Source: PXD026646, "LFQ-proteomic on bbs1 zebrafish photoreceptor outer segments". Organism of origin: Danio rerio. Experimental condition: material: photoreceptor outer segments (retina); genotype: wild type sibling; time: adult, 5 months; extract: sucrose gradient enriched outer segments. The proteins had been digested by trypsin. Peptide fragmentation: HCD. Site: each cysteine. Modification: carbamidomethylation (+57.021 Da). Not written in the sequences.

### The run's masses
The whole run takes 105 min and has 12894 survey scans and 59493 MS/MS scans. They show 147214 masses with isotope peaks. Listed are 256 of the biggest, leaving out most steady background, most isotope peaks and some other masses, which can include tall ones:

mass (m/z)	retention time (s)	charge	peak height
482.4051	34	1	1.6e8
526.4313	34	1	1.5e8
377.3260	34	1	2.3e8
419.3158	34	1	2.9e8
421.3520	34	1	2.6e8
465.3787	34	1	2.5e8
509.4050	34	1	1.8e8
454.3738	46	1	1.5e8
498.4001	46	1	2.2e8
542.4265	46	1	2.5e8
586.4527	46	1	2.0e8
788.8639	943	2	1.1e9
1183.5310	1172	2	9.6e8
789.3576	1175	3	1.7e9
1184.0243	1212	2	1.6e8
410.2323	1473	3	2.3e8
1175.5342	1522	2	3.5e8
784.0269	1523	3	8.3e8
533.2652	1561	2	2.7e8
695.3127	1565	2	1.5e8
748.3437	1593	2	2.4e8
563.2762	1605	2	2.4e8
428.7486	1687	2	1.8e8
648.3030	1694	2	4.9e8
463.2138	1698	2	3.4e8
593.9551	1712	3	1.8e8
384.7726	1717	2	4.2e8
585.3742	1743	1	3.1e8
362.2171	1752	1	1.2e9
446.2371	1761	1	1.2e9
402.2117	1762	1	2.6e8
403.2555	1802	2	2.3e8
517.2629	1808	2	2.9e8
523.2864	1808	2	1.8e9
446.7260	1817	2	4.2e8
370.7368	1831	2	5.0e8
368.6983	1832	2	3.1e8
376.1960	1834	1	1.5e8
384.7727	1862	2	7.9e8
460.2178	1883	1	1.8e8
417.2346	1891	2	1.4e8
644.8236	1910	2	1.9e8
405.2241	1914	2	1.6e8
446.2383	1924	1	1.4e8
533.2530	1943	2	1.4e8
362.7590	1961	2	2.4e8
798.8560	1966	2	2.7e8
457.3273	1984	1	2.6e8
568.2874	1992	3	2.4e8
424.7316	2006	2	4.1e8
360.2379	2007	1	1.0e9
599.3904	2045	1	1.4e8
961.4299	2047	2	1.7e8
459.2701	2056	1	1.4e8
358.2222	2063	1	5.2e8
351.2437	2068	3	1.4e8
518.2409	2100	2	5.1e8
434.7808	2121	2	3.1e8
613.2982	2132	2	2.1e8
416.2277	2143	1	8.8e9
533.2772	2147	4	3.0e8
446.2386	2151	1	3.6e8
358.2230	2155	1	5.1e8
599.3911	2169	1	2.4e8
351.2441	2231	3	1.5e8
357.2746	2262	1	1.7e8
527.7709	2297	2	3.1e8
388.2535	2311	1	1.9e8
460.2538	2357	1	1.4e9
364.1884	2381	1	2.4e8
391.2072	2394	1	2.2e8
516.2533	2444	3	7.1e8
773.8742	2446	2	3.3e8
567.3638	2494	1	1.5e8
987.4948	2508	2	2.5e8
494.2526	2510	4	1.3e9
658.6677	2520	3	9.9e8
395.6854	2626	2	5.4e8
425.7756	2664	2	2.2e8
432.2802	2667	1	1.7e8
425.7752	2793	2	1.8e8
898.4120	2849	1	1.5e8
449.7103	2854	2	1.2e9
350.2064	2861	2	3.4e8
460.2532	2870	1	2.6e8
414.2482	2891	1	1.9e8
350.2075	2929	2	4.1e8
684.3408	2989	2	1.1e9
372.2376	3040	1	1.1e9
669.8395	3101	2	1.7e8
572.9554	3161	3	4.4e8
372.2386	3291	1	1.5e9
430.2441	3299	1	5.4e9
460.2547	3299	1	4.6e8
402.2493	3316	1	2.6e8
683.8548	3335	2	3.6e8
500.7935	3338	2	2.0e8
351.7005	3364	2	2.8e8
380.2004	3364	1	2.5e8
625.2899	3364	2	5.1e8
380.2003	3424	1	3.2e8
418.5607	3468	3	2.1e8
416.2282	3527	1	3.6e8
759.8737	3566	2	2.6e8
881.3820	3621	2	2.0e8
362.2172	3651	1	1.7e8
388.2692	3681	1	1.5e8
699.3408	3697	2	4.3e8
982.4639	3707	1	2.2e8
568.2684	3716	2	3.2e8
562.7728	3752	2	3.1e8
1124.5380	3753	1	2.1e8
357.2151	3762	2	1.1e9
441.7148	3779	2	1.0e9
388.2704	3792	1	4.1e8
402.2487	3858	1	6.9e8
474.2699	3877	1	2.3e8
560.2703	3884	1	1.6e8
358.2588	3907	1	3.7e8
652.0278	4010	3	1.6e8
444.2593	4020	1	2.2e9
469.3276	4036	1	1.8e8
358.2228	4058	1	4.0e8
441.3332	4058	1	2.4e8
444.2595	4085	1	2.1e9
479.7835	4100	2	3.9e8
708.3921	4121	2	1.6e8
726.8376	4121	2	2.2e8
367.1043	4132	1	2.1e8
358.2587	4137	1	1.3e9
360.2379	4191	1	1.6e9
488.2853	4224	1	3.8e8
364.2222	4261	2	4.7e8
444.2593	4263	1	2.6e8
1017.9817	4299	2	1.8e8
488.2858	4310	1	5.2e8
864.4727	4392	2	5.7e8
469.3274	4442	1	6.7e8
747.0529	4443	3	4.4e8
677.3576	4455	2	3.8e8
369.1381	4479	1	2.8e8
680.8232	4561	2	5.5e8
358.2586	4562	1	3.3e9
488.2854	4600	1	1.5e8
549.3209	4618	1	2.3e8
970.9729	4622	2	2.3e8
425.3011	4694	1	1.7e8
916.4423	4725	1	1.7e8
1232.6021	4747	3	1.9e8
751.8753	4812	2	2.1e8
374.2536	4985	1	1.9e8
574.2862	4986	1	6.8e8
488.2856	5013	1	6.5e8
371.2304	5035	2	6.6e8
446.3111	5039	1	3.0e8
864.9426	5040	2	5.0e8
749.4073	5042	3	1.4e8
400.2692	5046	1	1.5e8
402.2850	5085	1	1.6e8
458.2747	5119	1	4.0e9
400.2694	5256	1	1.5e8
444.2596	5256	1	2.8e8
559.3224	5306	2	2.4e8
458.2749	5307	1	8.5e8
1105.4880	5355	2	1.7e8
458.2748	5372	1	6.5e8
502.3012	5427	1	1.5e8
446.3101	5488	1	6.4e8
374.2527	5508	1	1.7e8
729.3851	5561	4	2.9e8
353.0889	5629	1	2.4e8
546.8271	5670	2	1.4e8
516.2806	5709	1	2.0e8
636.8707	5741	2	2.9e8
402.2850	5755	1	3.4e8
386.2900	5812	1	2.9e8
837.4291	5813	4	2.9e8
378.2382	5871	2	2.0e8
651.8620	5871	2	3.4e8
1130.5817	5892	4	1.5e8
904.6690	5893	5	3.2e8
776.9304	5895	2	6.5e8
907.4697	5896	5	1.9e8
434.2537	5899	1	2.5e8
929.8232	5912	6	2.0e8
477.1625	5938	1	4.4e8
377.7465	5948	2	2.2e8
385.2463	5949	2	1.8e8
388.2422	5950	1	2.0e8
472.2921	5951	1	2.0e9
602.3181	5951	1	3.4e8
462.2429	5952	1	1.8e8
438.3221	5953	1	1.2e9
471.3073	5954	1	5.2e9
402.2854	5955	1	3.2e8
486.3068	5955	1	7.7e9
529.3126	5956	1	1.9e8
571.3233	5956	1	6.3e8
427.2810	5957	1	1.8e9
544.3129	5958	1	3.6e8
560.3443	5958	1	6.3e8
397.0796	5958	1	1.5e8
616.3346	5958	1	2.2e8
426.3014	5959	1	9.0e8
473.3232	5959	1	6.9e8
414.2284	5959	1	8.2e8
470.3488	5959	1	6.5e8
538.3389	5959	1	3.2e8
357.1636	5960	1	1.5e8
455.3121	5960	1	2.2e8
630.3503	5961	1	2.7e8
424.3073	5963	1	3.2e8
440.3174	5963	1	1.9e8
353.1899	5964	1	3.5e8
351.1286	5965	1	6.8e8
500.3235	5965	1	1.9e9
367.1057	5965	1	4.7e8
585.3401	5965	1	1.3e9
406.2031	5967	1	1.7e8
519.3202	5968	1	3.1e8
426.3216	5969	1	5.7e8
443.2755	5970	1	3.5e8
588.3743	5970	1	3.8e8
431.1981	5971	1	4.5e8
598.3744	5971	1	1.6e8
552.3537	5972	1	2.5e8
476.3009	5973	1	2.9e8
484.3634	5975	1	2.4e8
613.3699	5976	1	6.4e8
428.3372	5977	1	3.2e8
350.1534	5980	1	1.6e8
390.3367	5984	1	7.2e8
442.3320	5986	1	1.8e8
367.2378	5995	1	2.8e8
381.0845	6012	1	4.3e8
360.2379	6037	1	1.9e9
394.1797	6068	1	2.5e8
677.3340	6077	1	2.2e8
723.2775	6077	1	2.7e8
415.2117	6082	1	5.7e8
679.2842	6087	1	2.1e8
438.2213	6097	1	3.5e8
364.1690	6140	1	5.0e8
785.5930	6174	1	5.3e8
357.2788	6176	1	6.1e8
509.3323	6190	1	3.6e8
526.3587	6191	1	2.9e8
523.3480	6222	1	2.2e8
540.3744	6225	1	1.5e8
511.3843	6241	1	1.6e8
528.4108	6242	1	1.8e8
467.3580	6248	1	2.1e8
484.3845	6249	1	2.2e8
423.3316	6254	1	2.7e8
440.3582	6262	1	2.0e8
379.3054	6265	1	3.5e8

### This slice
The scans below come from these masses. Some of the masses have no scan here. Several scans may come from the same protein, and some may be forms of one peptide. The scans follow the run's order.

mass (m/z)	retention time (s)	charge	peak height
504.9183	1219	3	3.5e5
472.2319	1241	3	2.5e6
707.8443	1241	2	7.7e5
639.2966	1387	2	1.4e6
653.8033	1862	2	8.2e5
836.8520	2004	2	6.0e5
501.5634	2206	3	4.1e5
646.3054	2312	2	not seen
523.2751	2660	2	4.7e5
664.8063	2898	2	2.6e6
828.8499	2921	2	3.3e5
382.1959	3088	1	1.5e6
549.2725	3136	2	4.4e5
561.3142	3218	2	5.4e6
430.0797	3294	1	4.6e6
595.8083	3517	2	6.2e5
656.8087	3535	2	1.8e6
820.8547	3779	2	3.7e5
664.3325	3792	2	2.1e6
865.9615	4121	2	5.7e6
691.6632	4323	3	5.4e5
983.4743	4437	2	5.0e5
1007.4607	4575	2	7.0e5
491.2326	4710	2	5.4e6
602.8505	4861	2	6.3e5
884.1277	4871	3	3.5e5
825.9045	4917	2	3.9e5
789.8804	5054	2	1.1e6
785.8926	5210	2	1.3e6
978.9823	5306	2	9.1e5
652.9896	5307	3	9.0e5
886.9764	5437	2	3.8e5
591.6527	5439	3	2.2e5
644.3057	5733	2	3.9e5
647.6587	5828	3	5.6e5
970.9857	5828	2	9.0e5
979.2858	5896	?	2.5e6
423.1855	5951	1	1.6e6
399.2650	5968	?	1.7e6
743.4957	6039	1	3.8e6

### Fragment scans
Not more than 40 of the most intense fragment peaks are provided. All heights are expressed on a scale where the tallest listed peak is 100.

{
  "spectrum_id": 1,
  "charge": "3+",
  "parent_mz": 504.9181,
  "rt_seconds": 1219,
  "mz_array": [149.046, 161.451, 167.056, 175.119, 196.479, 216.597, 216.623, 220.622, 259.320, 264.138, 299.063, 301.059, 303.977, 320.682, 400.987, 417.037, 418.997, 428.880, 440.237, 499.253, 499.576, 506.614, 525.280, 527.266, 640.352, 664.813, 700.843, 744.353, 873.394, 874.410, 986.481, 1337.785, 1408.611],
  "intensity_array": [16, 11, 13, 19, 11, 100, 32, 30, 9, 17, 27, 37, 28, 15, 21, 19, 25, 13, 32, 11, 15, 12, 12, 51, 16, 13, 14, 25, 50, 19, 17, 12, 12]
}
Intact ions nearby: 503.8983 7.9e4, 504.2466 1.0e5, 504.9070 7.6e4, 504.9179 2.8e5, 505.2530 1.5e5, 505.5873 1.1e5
Peak identities:
175.119: y1 +R
440.237: y3 +HQ
220.622: y3²⁺
527.266: y4 +S
264.138: y4²⁺
640.352: y5 +L
320.682: y5²⁺
428.880: y10³⁺
744.353: b6
873.394: b7 +E
986.481: b8 +L
Possible sequences:
* LDRETEELSHQR (fairly confident)

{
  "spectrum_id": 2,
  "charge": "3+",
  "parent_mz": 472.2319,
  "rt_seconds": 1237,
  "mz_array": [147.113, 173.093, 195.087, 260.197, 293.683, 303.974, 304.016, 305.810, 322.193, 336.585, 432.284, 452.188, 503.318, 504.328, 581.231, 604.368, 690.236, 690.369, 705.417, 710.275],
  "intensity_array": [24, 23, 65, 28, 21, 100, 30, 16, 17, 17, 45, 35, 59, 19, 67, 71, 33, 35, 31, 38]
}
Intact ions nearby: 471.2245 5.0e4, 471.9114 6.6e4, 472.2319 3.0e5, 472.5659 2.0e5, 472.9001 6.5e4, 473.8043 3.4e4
Peak identities:
147.113: y1 +K
260.197: y2 +I
432.284: y4 +TA
503.318: y5 +A
604.368: y6 +T
705.417: y7 +T
195.087: b2 +GH
452.188: b5 +EAG
581.231: b6 +E
710.275: b7 +E
293.683: y6-H2O²⁺
173.093: int(TA)
Possible sequences:
* GHEAGEETTATAIK (confident)

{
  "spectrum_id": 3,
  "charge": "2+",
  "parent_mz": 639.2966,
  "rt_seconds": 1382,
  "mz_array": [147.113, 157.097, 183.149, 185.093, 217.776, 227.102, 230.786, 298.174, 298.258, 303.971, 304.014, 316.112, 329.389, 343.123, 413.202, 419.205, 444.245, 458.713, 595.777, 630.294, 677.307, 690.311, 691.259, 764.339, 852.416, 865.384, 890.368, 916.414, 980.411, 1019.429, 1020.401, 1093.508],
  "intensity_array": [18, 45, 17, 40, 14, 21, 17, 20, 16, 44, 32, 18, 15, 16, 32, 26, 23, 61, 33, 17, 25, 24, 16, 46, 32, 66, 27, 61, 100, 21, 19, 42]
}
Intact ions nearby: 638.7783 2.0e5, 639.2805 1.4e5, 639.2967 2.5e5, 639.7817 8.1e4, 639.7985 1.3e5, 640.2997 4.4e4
Peak identities:
147.113: y1 +K
677.307: y6
764.339: y7 +S
865.384: y8 +T
980.411: y9 +D
595.777: y11²⁺ +PL
185.093: b2 +SP
298.174: b3 +L
413.202: b4 +D
157.097: a2
630.294: precursor-H2O²⁺
Possible sequences:
* SPLDTSAENSEK (confident)

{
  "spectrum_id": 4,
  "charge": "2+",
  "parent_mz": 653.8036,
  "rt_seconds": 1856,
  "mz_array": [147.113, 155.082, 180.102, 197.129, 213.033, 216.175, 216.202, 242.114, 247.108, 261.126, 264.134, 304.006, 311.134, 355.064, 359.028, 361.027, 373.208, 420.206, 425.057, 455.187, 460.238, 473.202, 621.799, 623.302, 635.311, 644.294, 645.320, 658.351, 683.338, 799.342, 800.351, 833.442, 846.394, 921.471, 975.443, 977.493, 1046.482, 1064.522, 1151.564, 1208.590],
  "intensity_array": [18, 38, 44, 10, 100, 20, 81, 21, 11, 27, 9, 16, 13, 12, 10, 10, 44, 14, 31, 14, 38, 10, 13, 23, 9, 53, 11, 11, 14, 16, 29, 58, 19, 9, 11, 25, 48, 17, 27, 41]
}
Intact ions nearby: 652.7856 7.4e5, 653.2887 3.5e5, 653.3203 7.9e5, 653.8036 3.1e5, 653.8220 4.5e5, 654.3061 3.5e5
Peak identities:
147.113: y1 +K
683.338: y6
846.394: y7 +Y
975.443: y8 +E
1046.482: y9 +A
261.126: b2 +LM(+15.99)
197.129: b2-CH4SO
621.799: precursor-CH4SO²⁺
Possible sequences:
* LM(+15.99)AEYTSYQGK (fairly confident)

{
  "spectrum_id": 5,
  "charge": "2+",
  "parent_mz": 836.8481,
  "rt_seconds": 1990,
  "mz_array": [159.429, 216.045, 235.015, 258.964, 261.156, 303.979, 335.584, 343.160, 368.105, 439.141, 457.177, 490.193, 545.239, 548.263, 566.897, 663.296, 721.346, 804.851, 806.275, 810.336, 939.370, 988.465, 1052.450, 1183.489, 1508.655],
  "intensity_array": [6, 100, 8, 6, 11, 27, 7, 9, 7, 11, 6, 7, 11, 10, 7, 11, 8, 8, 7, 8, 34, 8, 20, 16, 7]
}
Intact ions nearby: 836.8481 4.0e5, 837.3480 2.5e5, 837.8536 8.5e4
Peak identities:
261.156: y2 +NK
548.263: y5 +GTE
663.296: y6 +D
810.336: y7 +M(+15.99)
939.370: y8 +E
1052.450: y9 +I
1183.489: y10 +M
343.160: b3 +LDN
490.193: b4 +M(+15.99)
804.851: precursor-CH4SO²⁺
Possible sequences:
* LDNM(+15.99)MIEM(+15.99)DGTENK (confident)

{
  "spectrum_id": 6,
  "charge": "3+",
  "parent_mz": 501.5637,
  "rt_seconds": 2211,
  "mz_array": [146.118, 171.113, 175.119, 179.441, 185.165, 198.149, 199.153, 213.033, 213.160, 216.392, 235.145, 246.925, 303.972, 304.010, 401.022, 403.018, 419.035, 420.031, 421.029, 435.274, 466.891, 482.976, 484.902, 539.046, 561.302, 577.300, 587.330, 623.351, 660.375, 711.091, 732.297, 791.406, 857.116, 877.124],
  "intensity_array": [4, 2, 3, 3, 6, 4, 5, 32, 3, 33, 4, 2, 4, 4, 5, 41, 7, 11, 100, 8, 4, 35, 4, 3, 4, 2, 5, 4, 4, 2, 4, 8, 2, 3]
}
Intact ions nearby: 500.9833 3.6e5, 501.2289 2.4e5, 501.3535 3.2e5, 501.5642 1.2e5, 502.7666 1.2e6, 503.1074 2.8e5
Peak identities: none made
Possible sequences: no confident match

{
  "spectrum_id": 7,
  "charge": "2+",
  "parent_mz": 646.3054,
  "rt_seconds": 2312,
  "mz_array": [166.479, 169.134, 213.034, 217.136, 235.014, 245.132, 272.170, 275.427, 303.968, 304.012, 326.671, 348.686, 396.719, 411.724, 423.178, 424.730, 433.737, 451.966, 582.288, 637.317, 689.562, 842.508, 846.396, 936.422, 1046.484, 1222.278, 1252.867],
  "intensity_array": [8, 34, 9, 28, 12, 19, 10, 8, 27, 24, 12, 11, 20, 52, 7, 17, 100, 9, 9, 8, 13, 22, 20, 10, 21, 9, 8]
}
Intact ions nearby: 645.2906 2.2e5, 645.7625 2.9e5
Peak identities:
582.288: y5
846.396: y7 +YT
1046.484: y9 +AE
245.132: b2 +LM
217.136: a2
Possible sequences:
* LMAEYTSYQGK via the M+1 peak (leaning)

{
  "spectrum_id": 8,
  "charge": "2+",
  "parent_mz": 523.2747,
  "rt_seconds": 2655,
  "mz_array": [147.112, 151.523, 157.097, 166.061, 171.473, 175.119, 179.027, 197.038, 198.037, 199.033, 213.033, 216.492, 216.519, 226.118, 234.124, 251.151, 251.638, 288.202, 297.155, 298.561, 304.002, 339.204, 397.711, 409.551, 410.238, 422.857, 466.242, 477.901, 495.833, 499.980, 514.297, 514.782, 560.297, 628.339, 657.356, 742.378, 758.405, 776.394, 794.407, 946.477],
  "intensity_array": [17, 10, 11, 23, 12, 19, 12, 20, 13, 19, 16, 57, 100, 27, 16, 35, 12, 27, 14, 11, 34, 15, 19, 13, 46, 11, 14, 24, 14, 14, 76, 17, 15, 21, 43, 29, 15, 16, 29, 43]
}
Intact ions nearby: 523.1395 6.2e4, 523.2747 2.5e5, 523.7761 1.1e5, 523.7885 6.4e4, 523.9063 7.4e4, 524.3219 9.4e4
Peak identities:
175.119: y1 +R
288.202: y2 +L
514.297: y4 +PE
628.339: y5 +N
742.378: y6 +N
946.477: y8 +GF
157.097: b2 +VG
Possible sequences:
* VGFNNPELR (confident)

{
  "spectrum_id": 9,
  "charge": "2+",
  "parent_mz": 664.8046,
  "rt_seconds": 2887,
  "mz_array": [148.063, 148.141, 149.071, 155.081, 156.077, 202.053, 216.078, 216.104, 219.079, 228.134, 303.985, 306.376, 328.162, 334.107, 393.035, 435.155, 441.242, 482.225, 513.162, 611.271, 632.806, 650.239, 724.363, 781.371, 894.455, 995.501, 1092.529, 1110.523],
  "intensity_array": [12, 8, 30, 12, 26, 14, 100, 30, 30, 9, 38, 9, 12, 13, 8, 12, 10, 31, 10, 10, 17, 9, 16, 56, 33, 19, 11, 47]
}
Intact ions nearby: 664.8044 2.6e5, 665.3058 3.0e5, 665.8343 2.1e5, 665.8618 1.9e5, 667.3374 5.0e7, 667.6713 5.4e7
Peak identities:
482.225: y4
611.271: y5 +E
781.371: y7 +GL
894.455: y8 +L
995.501: y9 +T
1110.523: y10 +D
219.079: b2 +AM(+15.99)
334.107: b3 +D
435.155: b4 +T
1092.529: y10-H2O
155.081: b2-CH4SO
632.806: precursor-CH4SO²⁺
Possible sequences:
* AM(+15.99)DTLGLEYGDK (confident)

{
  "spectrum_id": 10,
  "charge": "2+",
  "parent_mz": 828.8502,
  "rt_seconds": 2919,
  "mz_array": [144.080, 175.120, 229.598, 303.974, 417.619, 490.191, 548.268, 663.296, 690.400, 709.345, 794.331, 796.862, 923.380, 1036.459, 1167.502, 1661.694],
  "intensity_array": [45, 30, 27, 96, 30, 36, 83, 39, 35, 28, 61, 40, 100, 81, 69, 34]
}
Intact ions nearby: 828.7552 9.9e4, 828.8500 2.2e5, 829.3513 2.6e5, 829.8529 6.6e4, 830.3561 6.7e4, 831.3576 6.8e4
Against scan 5, this peptide measures about 16.00 Da lighter. Recurring here: scan 5's b4, y5 and y6. Moved by the same mass: that scan's y7 to 794.331, y8 to 923.380, y9 to 1036.459, y10 to 1167.502.
Peak identities:
548.268: y5
663.296: y6 +D
794.331: y7 +M
923.380: y8 +E
1036.459: y9 +I
1167.502: y10 +M
490.191: b4
Possible sequences:
* LDNM(+15.99)MIEMDGTENK (fairly confident)

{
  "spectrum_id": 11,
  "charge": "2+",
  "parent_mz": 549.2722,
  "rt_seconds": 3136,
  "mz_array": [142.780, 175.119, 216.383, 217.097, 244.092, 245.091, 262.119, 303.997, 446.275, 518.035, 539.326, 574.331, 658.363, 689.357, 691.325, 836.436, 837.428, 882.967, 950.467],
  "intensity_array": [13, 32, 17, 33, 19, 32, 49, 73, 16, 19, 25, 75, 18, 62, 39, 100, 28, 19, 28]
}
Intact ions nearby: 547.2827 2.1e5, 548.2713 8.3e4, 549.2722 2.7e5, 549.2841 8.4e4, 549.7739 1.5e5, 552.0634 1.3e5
Peak identities:
175.119: y1 +R
446.275: y4 +TAV
574.331: y5 +Q
689.357: y6 +D
836.436: y7 +F
950.467: y8 +N
262.119: b2 +FN
245.091: b2-NH3
244.092: int(DQ)
Possible sequences:
* FNFDQTAVR (confident)

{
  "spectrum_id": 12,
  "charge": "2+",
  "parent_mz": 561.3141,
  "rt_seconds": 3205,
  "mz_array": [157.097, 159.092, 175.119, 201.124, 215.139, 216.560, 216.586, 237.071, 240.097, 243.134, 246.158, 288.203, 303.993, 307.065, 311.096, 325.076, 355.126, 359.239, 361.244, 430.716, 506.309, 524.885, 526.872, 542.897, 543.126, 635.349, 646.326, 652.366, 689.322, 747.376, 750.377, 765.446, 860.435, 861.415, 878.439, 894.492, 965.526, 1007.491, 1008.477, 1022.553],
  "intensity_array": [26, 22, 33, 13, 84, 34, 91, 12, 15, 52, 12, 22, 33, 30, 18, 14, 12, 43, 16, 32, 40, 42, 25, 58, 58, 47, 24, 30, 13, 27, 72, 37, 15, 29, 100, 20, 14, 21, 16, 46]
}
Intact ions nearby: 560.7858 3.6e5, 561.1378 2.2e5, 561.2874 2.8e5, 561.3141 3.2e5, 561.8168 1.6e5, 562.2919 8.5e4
Peak identities:
361.244: y3 +TLK
652.366: y5 +YQ
765.446: y6 +L
894.492: y7 +E
965.526: y8 +A
1022.553: y9 +G
157.097: b2 +VG
Possible sequences:
* VGAELYQTLK (confident)

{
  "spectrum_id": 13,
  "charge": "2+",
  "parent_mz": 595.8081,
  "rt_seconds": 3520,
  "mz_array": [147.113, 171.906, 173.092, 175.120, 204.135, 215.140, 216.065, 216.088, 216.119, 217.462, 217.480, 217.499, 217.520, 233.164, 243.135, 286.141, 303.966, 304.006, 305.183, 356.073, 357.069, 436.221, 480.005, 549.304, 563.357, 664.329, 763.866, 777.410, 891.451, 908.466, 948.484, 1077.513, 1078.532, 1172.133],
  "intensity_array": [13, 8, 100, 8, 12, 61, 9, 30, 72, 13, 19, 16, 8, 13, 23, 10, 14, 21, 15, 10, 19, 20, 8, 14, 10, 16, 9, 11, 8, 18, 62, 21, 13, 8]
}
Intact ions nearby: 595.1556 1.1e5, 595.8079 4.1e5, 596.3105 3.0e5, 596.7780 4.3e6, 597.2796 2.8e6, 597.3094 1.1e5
Peak identities:
147.113: y1 +K
204.135: y2 +G
305.183: y3 +T
436.221: y4 +M
549.304: y5 +I
664.329: y6 +D
777.410: y7 +L
891.451: y8 +N
948.484: y9 +G
1077.513: y10 +E
243.135: b2 +LE
215.140: a2
Possible sequences:
* LEGNLDIMTGK (confident)

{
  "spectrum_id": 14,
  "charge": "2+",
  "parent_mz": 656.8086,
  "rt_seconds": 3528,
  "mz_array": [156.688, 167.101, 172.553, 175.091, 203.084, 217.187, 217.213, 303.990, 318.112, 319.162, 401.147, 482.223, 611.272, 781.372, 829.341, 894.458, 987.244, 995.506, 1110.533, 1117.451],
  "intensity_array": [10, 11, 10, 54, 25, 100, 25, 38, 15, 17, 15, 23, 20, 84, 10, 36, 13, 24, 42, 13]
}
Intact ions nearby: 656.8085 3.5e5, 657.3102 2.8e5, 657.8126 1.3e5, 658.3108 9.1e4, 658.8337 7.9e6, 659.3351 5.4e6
Against scan 9, the neutral mass is about 15.99 Da lighter. Shared peaks include scan 9's y4, y5, y7, y8, y9 and y10. Shifted by that mass: that scan's b2 to 203.084, b3 to 318.112.
Peak identities:
319.162: y3 +GDK
482.223: y4 +Y
611.272: y5 +E
781.372: y7 +GL
894.458: y8 +L
995.506: y9 +T
1110.533: y10 +D
203.084: b2 +AM
318.112: b3 +D
401.147: b4-H2O
175.091: a2
Possible sequences:
* AMDTLGLEYGDK (confident)

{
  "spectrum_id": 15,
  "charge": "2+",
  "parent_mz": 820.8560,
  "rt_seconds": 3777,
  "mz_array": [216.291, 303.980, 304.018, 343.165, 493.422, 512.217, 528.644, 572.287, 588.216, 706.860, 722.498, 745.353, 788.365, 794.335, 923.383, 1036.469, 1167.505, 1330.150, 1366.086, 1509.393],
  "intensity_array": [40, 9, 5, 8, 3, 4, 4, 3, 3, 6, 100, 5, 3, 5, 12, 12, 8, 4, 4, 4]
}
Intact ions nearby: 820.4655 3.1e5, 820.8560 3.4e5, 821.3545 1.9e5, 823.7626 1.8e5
Compared with scan 10, the neutral mass is about 15.99 Da lighter. Shared peaks include scan 10's y7, y8, y9 and y10.
Peak identities:
794.335: y7
923.383: y8 +E
1036.469: y9 +I
1167.505: y10 +M
343.165: b3 +LDN
588.216: b5-NH3
Possible sequences:
* LDNMMIEMDGTENK (fairly confident)

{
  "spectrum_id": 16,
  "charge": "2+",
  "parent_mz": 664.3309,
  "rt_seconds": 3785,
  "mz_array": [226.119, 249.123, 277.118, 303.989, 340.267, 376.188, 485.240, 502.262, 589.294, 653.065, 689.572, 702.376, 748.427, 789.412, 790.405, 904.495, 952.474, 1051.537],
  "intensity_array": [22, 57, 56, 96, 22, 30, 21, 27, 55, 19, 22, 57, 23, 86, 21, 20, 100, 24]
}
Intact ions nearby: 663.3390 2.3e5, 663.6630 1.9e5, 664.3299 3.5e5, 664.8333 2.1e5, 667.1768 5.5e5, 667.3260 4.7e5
Peak identities:
502.262: y4
589.294: y5 +S
702.376: y6 +L
789.412: y7 +S
952.474: y8 +Y
1051.537: y9 +V
277.118: b2 +EF
376.188: b3 +V
485.240: y4-NH3
249.123: a2
Possible sequences:
* EFVYSLSPETR (confident)

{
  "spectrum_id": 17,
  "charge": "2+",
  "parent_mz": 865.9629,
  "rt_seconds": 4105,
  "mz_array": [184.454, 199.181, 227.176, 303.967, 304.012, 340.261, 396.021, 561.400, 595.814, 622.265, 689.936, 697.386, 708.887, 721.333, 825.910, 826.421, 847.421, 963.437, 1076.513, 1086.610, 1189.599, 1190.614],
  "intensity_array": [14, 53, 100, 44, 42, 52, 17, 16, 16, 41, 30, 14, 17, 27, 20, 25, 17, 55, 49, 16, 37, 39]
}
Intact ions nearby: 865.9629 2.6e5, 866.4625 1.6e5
Peak identities:
963.437: y7
1076.513: y8 +L
1189.599: y9 +L
227.176: b2 +LI
199.181: a2
Possible sequences:
* LIEANLLQCKPM(+15.99)QR via the M+1 peak (tentative)

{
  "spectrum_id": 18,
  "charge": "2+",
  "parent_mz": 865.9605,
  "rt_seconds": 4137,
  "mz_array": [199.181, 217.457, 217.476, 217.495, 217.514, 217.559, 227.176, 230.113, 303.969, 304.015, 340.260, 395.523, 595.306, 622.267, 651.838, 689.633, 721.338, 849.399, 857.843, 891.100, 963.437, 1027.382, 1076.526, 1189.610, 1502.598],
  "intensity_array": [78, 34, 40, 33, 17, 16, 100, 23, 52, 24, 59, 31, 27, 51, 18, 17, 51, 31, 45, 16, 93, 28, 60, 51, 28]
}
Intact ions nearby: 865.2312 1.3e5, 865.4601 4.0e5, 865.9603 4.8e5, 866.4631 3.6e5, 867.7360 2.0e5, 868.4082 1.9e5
Peak identities:
963.437: y7
1076.526: y8 +L
1189.610: y9 +L
595.306: y9²⁺
227.176: b2 +LI
199.181: a2
Possible sequences:
* LIEANLLQCKPM(+15.99)QR via the M+1 peak (leaning)

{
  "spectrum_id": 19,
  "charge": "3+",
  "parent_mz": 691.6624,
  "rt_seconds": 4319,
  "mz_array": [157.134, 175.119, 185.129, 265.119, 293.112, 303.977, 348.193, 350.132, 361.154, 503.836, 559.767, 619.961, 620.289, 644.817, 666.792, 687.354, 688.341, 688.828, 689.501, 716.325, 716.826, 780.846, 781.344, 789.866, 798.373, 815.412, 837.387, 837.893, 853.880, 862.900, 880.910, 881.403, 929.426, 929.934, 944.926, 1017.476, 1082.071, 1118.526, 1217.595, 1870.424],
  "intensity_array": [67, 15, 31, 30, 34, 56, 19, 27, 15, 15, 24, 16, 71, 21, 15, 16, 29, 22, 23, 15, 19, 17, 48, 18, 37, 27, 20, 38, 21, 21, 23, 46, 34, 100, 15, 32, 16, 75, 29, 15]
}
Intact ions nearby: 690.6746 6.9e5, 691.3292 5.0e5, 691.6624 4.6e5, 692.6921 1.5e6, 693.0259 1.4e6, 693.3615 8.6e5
Peak identities:
175.119: y1 +R
687.354: y5
815.412: y7 +GA
1017.476: y9 +SD
1118.526: y10 +T
559.767: y10²⁺
1217.595: y11 +V
644.817: y12²⁺ +A
688.341: y13²⁺ +S
798.373: y15²⁺ +GY
862.900: y16²⁺ +E
185.129: b2 +AL
348.193: b3 +Y
789.866: y15-NH3²⁺
837.387: b8-H2O
157.134: a2
265.119: int(YE-CO)
293.112: int(YE)
Possible sequences:
* ALYEGYSAVTSDGAHDFLR via the M+1 peak (confident)

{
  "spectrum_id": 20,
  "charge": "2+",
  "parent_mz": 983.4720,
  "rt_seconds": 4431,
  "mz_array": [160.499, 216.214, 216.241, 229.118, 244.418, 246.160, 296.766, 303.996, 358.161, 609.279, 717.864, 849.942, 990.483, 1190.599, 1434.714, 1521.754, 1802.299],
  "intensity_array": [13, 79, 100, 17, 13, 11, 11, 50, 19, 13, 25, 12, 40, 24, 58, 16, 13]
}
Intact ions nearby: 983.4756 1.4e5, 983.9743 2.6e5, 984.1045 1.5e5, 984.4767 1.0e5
Peak identities:
990.483: y9
1190.599: y11 +SL
1434.714: y13 +PF
717.864: y13²⁺
1521.754: y14 +S
229.118: b2 +VE
358.161: b3 +E
Possible sequences:
* VEESSPFSLDETSVNGIR (fairly confident)

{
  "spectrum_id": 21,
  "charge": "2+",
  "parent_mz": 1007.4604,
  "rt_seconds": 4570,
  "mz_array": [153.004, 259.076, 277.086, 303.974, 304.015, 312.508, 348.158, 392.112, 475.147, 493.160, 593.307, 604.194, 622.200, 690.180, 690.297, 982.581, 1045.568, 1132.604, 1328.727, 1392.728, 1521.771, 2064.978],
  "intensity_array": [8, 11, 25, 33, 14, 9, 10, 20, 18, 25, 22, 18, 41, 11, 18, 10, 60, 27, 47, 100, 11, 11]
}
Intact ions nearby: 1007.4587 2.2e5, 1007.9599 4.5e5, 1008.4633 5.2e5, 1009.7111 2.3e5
Peak identities:
593.307: y5
1045.568: y9
1132.604: y10 +S
1392.728: y12 +PY
1521.771: y13 +E
277.086: b2 +M(+15.99)E
392.112: b3 +D
493.160: b4 +T
622.200: b5 +E
1328.727: y12-CH4SO
259.076: b2-H2O
475.147: b4-H2O
604.194: b5-H2O
348.158: int(PYS)
Possible sequences:
* M(+15.99)EDTEPYSPELLSAM(+15.99)IR (fairly confident)

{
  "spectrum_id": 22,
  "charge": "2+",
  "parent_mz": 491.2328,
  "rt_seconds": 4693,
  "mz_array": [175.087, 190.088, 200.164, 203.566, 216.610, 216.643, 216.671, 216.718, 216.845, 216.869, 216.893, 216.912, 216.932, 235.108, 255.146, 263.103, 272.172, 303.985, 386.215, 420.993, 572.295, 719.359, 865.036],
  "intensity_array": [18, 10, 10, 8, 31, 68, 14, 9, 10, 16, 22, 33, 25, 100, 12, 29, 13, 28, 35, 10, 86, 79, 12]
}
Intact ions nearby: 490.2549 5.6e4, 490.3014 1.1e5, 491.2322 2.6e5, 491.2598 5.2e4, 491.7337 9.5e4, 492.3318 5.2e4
Peak identities:
272.172: y2 +PR
386.215: y3 +N
572.295: y4 +W
719.359: y5 +F
263.103: b2 +DF
255.146: y2-NH3
235.108: a2
Possible sequences:
* DFFWNPR (confident)

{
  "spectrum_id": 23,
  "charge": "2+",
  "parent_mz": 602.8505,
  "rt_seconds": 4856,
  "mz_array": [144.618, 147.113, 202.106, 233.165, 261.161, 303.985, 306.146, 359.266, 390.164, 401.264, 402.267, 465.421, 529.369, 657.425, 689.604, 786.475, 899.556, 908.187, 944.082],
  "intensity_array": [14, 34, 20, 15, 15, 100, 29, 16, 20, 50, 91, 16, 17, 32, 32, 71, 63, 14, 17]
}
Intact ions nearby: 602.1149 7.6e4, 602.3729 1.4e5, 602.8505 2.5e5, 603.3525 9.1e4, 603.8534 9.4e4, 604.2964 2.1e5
Peak identities:
147.113: y1 +K
359.266: y3 +LV
529.369: y5 +GL
657.425: y6 +Q
786.475: y7 +E
899.556: y8 +L
306.146: b3 +TGF
Possible sequences:
* TGFLEQGLLVK (confident)

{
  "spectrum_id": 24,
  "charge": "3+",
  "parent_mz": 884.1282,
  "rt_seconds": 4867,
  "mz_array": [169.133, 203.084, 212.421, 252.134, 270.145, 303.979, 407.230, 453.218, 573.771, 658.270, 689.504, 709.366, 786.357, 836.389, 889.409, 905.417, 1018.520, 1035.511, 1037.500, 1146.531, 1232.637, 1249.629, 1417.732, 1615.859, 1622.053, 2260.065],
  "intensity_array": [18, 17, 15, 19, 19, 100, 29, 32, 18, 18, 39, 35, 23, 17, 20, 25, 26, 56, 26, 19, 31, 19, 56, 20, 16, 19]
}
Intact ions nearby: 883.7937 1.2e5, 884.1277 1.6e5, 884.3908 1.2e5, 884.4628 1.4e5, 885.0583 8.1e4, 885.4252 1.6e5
Peak identities:
407.230: y3 +PYK
1035.511: y10
1249.629: y12 +TI
1417.732: y14 +PA
709.366: y14²⁺
836.389: b8
1232.637: b12
203.084: b4-H2O²⁺
905.417: b9-H2O
453.218: b9-H2O²⁺
1018.520: b10-H2O
252.134: int(PAT-H2O)
270.145: int(PAT)
Possible sequences:
* NNGHSVQVSIPVPATISGGNLAEPYK via the M+1 peak (tentative)

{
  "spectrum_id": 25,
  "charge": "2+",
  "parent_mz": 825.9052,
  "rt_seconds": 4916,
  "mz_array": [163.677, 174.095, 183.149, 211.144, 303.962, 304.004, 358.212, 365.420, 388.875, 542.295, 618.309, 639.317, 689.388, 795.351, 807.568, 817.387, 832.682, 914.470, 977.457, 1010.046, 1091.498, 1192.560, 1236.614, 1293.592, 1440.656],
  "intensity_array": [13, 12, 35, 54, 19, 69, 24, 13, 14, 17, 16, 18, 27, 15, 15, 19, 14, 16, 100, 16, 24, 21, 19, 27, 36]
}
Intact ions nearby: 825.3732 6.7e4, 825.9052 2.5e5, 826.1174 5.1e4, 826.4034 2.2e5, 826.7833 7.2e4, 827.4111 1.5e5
Peak identities:
618.309: y5
977.457: y8 +PFD
1091.498: y9 +N
1293.592: y11 +TT
1440.656: y12 +F
211.144: b2 +PL
358.212: b3 +F
542.295: b5-H2O
183.149: a2
817.387: precursor-NH3²⁺
Possible sequences:
* PLFTTNPFDQDVEK (fairly confident)

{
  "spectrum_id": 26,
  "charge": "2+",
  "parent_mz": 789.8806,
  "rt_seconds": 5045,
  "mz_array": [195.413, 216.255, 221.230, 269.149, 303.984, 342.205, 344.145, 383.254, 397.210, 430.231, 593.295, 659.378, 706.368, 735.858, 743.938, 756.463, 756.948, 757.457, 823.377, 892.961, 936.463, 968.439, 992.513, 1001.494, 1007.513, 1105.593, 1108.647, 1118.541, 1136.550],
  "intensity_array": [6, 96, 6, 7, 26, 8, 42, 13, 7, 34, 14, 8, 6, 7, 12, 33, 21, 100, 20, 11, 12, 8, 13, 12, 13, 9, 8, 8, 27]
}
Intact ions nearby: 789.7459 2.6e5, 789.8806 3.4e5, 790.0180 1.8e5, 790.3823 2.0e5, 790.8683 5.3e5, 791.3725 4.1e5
Peak identities:
430.231: y4
593.295: y5 +Y
823.377: y7 +TE
936.463: y8 +L
1007.513: y9 +A
1136.550: y10 +E
344.145: b3 +DDL
1118.541: y10-H2O
342.205: int(LVE)
Possible sequences:
* DDLVEALTEYPDAK (confident)

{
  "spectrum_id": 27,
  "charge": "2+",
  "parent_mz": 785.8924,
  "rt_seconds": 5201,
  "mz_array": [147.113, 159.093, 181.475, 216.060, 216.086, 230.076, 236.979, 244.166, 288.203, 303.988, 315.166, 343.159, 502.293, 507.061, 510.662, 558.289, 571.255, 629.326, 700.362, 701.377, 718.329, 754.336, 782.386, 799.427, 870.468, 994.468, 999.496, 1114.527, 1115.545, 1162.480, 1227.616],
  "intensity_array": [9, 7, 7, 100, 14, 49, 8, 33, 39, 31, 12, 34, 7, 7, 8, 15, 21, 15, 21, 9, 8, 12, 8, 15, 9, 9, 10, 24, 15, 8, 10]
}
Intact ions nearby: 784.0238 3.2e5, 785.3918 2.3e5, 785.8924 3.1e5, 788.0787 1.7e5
Peak identities:
147.113: y1 +K
244.166: y2 +P
558.289: y6
629.326: y7 +A
700.362: y8 +A
799.427: y9 +V
870.468: y10 +A
999.496: y11 +E
1114.527: y12 +D
1227.616: y13 +L
230.076: b2 +DN
343.159: b3 +L
754.336: b7-NH3
994.468: b10-H2O
315.166: a3
Possible sequences:
* DNLLDEAVAAAGADPK via the M+1 peak (confident)

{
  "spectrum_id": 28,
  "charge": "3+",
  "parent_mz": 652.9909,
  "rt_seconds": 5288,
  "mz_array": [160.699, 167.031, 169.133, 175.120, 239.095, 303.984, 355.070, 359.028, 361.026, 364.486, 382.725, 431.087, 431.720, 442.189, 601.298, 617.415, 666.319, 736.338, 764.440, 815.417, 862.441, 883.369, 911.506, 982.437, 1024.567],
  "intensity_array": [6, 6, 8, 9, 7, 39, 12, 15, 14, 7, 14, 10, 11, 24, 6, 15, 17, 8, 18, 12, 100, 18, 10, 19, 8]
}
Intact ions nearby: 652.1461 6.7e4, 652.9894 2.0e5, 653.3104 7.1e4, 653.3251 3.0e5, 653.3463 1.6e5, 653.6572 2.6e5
Peak identities:
175.120: y1 +R
666.319: y6
862.441: y8 +PV
431.720: y8²⁺
736.338: b6
883.369: b7 +M(+15.99)
982.437: b8 +V
Possible sequences:
* LAM(+15.99)QEFM(+15.99)VLPVGAESFR (fairly confident)

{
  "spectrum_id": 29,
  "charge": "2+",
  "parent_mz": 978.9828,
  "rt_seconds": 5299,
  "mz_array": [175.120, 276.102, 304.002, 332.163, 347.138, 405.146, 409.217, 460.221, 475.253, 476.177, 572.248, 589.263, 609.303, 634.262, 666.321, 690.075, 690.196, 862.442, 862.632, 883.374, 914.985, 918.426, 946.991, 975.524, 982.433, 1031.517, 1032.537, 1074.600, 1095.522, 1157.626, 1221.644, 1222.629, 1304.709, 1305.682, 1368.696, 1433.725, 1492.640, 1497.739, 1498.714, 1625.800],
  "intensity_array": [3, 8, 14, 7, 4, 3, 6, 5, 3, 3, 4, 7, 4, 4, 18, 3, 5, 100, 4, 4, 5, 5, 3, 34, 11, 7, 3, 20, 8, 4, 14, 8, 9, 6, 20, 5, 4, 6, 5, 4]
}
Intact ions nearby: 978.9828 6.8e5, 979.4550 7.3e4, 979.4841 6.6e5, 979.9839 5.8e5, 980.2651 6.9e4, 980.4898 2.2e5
The same neutral mass as scan 28, in a different charge state and at about the same time. Shared peaks include that scan's b7, b8, y1, y6 and y8.
Peak identities:
175.120: y1 +R
409.217: y3 +SF
609.303: y5 +AE
666.321: y6 +G
862.442: y8 +PV
975.524: y9 +L
1074.600: y10 +V
1221.644: y11 +M(+15.99)
1368.696: y12 +F
1497.739: y13 +E
1625.800: y14 +Q
332.163: b3 +LAM(+15.99)
460.221: b4 +Q
589.263: b5 +E
883.374: b7 +FM(+15.99)
982.433: b8 +V
1095.522: b9 +L
1157.626: y11-CH4SO
572.248: b5-NH3
1031.517: b9-CH4SO
276.102: int(M(+15.99)Q)
347.138: int(AM(+15.99)Q)
405.146: int(M(+15.99)QE)
Possible sequences:
* LAM(+15.99)QEFM(+15.99)VLPVGAESFR (confident)

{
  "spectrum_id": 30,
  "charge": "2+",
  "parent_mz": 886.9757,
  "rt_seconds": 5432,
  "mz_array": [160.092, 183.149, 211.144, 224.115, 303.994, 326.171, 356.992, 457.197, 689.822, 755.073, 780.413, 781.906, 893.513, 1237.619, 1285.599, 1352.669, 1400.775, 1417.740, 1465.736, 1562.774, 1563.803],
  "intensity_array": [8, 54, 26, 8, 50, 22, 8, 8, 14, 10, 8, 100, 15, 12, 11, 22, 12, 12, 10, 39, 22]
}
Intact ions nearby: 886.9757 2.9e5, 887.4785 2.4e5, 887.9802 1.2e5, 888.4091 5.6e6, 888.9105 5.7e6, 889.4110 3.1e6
Peak identities:
780.413: y7
893.513: y8 +L
1237.619: y11 +SEQ
1352.669: y12 +D
1465.736: y13 +L
781.906: y14²⁺ +P
211.144: b2 +PI
183.149: a2
326.171: int(PLD)
Possible sequences:
* PIPLDSEQLQAFSSLK (fairly confident)

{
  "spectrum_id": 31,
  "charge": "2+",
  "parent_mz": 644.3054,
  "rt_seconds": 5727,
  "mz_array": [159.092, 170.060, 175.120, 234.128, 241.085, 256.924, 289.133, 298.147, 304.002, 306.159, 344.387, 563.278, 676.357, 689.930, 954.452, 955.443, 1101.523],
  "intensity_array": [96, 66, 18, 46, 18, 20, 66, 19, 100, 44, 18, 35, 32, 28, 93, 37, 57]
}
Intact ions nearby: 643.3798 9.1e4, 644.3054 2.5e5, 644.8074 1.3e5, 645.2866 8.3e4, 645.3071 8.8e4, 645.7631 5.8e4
Peak identities:
563.278: y4
676.357: y5 +L
954.452: y7 +DY
1101.523: y8 +F
306.159: a2
159.092: W immonium
Possible sequences:
* WFDYLWTEK (confident)

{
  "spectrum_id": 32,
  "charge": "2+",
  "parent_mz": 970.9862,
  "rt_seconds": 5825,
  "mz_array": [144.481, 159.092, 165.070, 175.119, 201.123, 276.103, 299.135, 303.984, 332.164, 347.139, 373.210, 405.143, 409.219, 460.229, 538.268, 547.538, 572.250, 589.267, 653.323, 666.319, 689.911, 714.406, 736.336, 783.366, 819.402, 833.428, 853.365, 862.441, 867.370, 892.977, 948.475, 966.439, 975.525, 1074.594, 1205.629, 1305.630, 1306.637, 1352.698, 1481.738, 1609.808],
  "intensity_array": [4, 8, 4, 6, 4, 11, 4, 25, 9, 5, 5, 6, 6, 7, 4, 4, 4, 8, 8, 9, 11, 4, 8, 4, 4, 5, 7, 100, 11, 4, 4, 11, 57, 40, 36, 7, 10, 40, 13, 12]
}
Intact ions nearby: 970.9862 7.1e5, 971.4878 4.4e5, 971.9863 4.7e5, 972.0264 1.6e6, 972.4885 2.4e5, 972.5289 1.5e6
Compared with scan 28, this peptide measures about 15.99 Da lighter. Recurring here: scan 28's b6, y1, y6 and y8. Shifted by that mass: scan 28's b7 to 867.370, b8 to 966.439.
Peak identities:
175.119: y1 +R
409.219: y3 +SF
538.268: y4 +E
666.319: y6 +GA
862.441: y8 +PV
975.525: y9 +L
1074.594: y10 +V
1205.629: y11 +M
1352.698: y12 +F
1481.738: y13 +E
1609.808: y14 +Q
332.164: b3 +LAM(+15.99)
460.229: b4 +Q
589.267: b5 +E
736.336: b6 +F
867.370: b7 +M
966.439: b8 +V
276.103: int(M(+15.99)Q)
347.139: int(AM(+15.99)Q)
405.143: int(M(+15.99)QE)
Possible sequences:
* LAM(+15.99)QEFMVLPVGAESFR (confident)

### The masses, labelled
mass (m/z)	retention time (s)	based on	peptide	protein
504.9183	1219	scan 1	LDRETEELSHQR	edf1
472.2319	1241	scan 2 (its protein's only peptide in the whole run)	GHEAGEETTATAIK	slc38a3a (rests on one peptide)
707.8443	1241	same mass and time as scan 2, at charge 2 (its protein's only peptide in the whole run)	GHEAGEETTATAIK	slc38a3a (rests on one peptide)
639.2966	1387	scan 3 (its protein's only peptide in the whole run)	SPLDTSAENSEK	Uncharacterized protein isoform X24 (A0AC58IST4) (rests on one peptide)
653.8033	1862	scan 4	LM(+15.99)AEYTSYQGK	cnga3a
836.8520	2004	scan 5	LDNM(+15.99)MIEM(+15.99)DGTENK	eno2
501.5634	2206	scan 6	unknown	-
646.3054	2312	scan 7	LMAEYTSYQGK via the M+1 peak (uncertain)	cnga3a, if the peptide is right
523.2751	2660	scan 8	VGFNNPELR	cnga3a
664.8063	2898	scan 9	AM(+15.99)DTLGLEYGDK	gnao1a
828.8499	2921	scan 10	LDNM(+15.99)MIEMDGTENK	eno2
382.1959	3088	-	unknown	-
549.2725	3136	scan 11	FNFDQTAVR	dpp3
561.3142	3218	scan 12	VGAELYQTLK	eno2
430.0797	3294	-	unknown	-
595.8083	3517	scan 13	LEGNLDIMTGK	cnga3a
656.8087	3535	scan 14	AMDTLGLEYGDK	gnao1a
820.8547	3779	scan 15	LDNMMIEMDGTENK	eno2
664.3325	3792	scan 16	EFVYSLSPETR	tmem65
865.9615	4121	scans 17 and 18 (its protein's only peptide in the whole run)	LIEANLLQCKPM(+15.99)QR via the M+1 peak (uncertain)	sp100.2, if the peptide is right (rests on one peptide)
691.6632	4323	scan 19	ALYEGYSAVTSDGAHDFLR via the M+1 peak	dpp3
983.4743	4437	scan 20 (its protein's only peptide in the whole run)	VEESSPFSLDETSVNGIR	vmo1a (rests on one peptide)
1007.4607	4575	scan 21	M(+15.99)EDTEPYSPELLSAM(+15.99)IR	gnao1a
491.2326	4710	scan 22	DFFWNPR	atp1b2a
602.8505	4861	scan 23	TGFLEQGLLVK	cnga3a
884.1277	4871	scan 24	NNGHSVQVSIPVPATISGGNLAEPYK via the M+1 peak (uncertain)	ca4a, if the peptide is right
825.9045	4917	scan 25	PLFTTNPFDQDVEK	stam
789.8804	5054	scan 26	DDLVEALTEYPDAK	cnga3a
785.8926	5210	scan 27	DNLLDEAVAAAGADPK via the M+1 peak	cnga3a
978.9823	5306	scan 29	LAM(+15.99)QEFM(+15.99)VLPVGAESFR	eno2
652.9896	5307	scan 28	LAM(+15.99)QEFM(+15.99)VLPVGAESFR	eno2
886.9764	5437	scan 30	PIPLDSEQLQAFSSLK	ca4a
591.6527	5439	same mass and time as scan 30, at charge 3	PIPLDSEQLQAFSSLK	ca4a
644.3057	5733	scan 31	WFDYLWTEK	cnga3a
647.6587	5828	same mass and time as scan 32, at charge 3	LAM(+15.99)QEFMVLPVGAESFR	eno2
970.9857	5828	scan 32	LAM(+15.99)QEFMVLPVGAESFR	eno2
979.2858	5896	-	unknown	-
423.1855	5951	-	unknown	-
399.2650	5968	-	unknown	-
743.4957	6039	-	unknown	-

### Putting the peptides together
- Scans 4, 8, 13, 23, 26, 27 and 31: 7 peptides of Cyclic nucleotide-gated channel cone photoreceptor subunit alpha isoform X1 (cnga3a, A0A8M2BDH8). These scans cover residues 297-307, 339-347, 513-521, 655-668, 682-697, 706-716 and 720-730 of its 765 residues. Scan 7 may belong here too.
- Scans 5, 10, 12, 15, 28, 29 and 32: 3 peptides of phosphopyruvate hydratase (eno2, Q6GQM9). These scans cover residues 90-103, 163-179 and 184-193 of its 434 residues.
- Scans 9, 14 and 21: 2 peptides of Guanine nucleotide-binding protein G(o) subunit alpha (gnao1a, Q6PBP1). These scans cover residues 87-98 and 114-130 of its 354 residues.
- Scans 11 and 19: 2 peptides of Dipeptidyl peptidase 3 (dpp3, Q6DI20). These scans cover residues 469-477 and 639-657 of its 727 residues.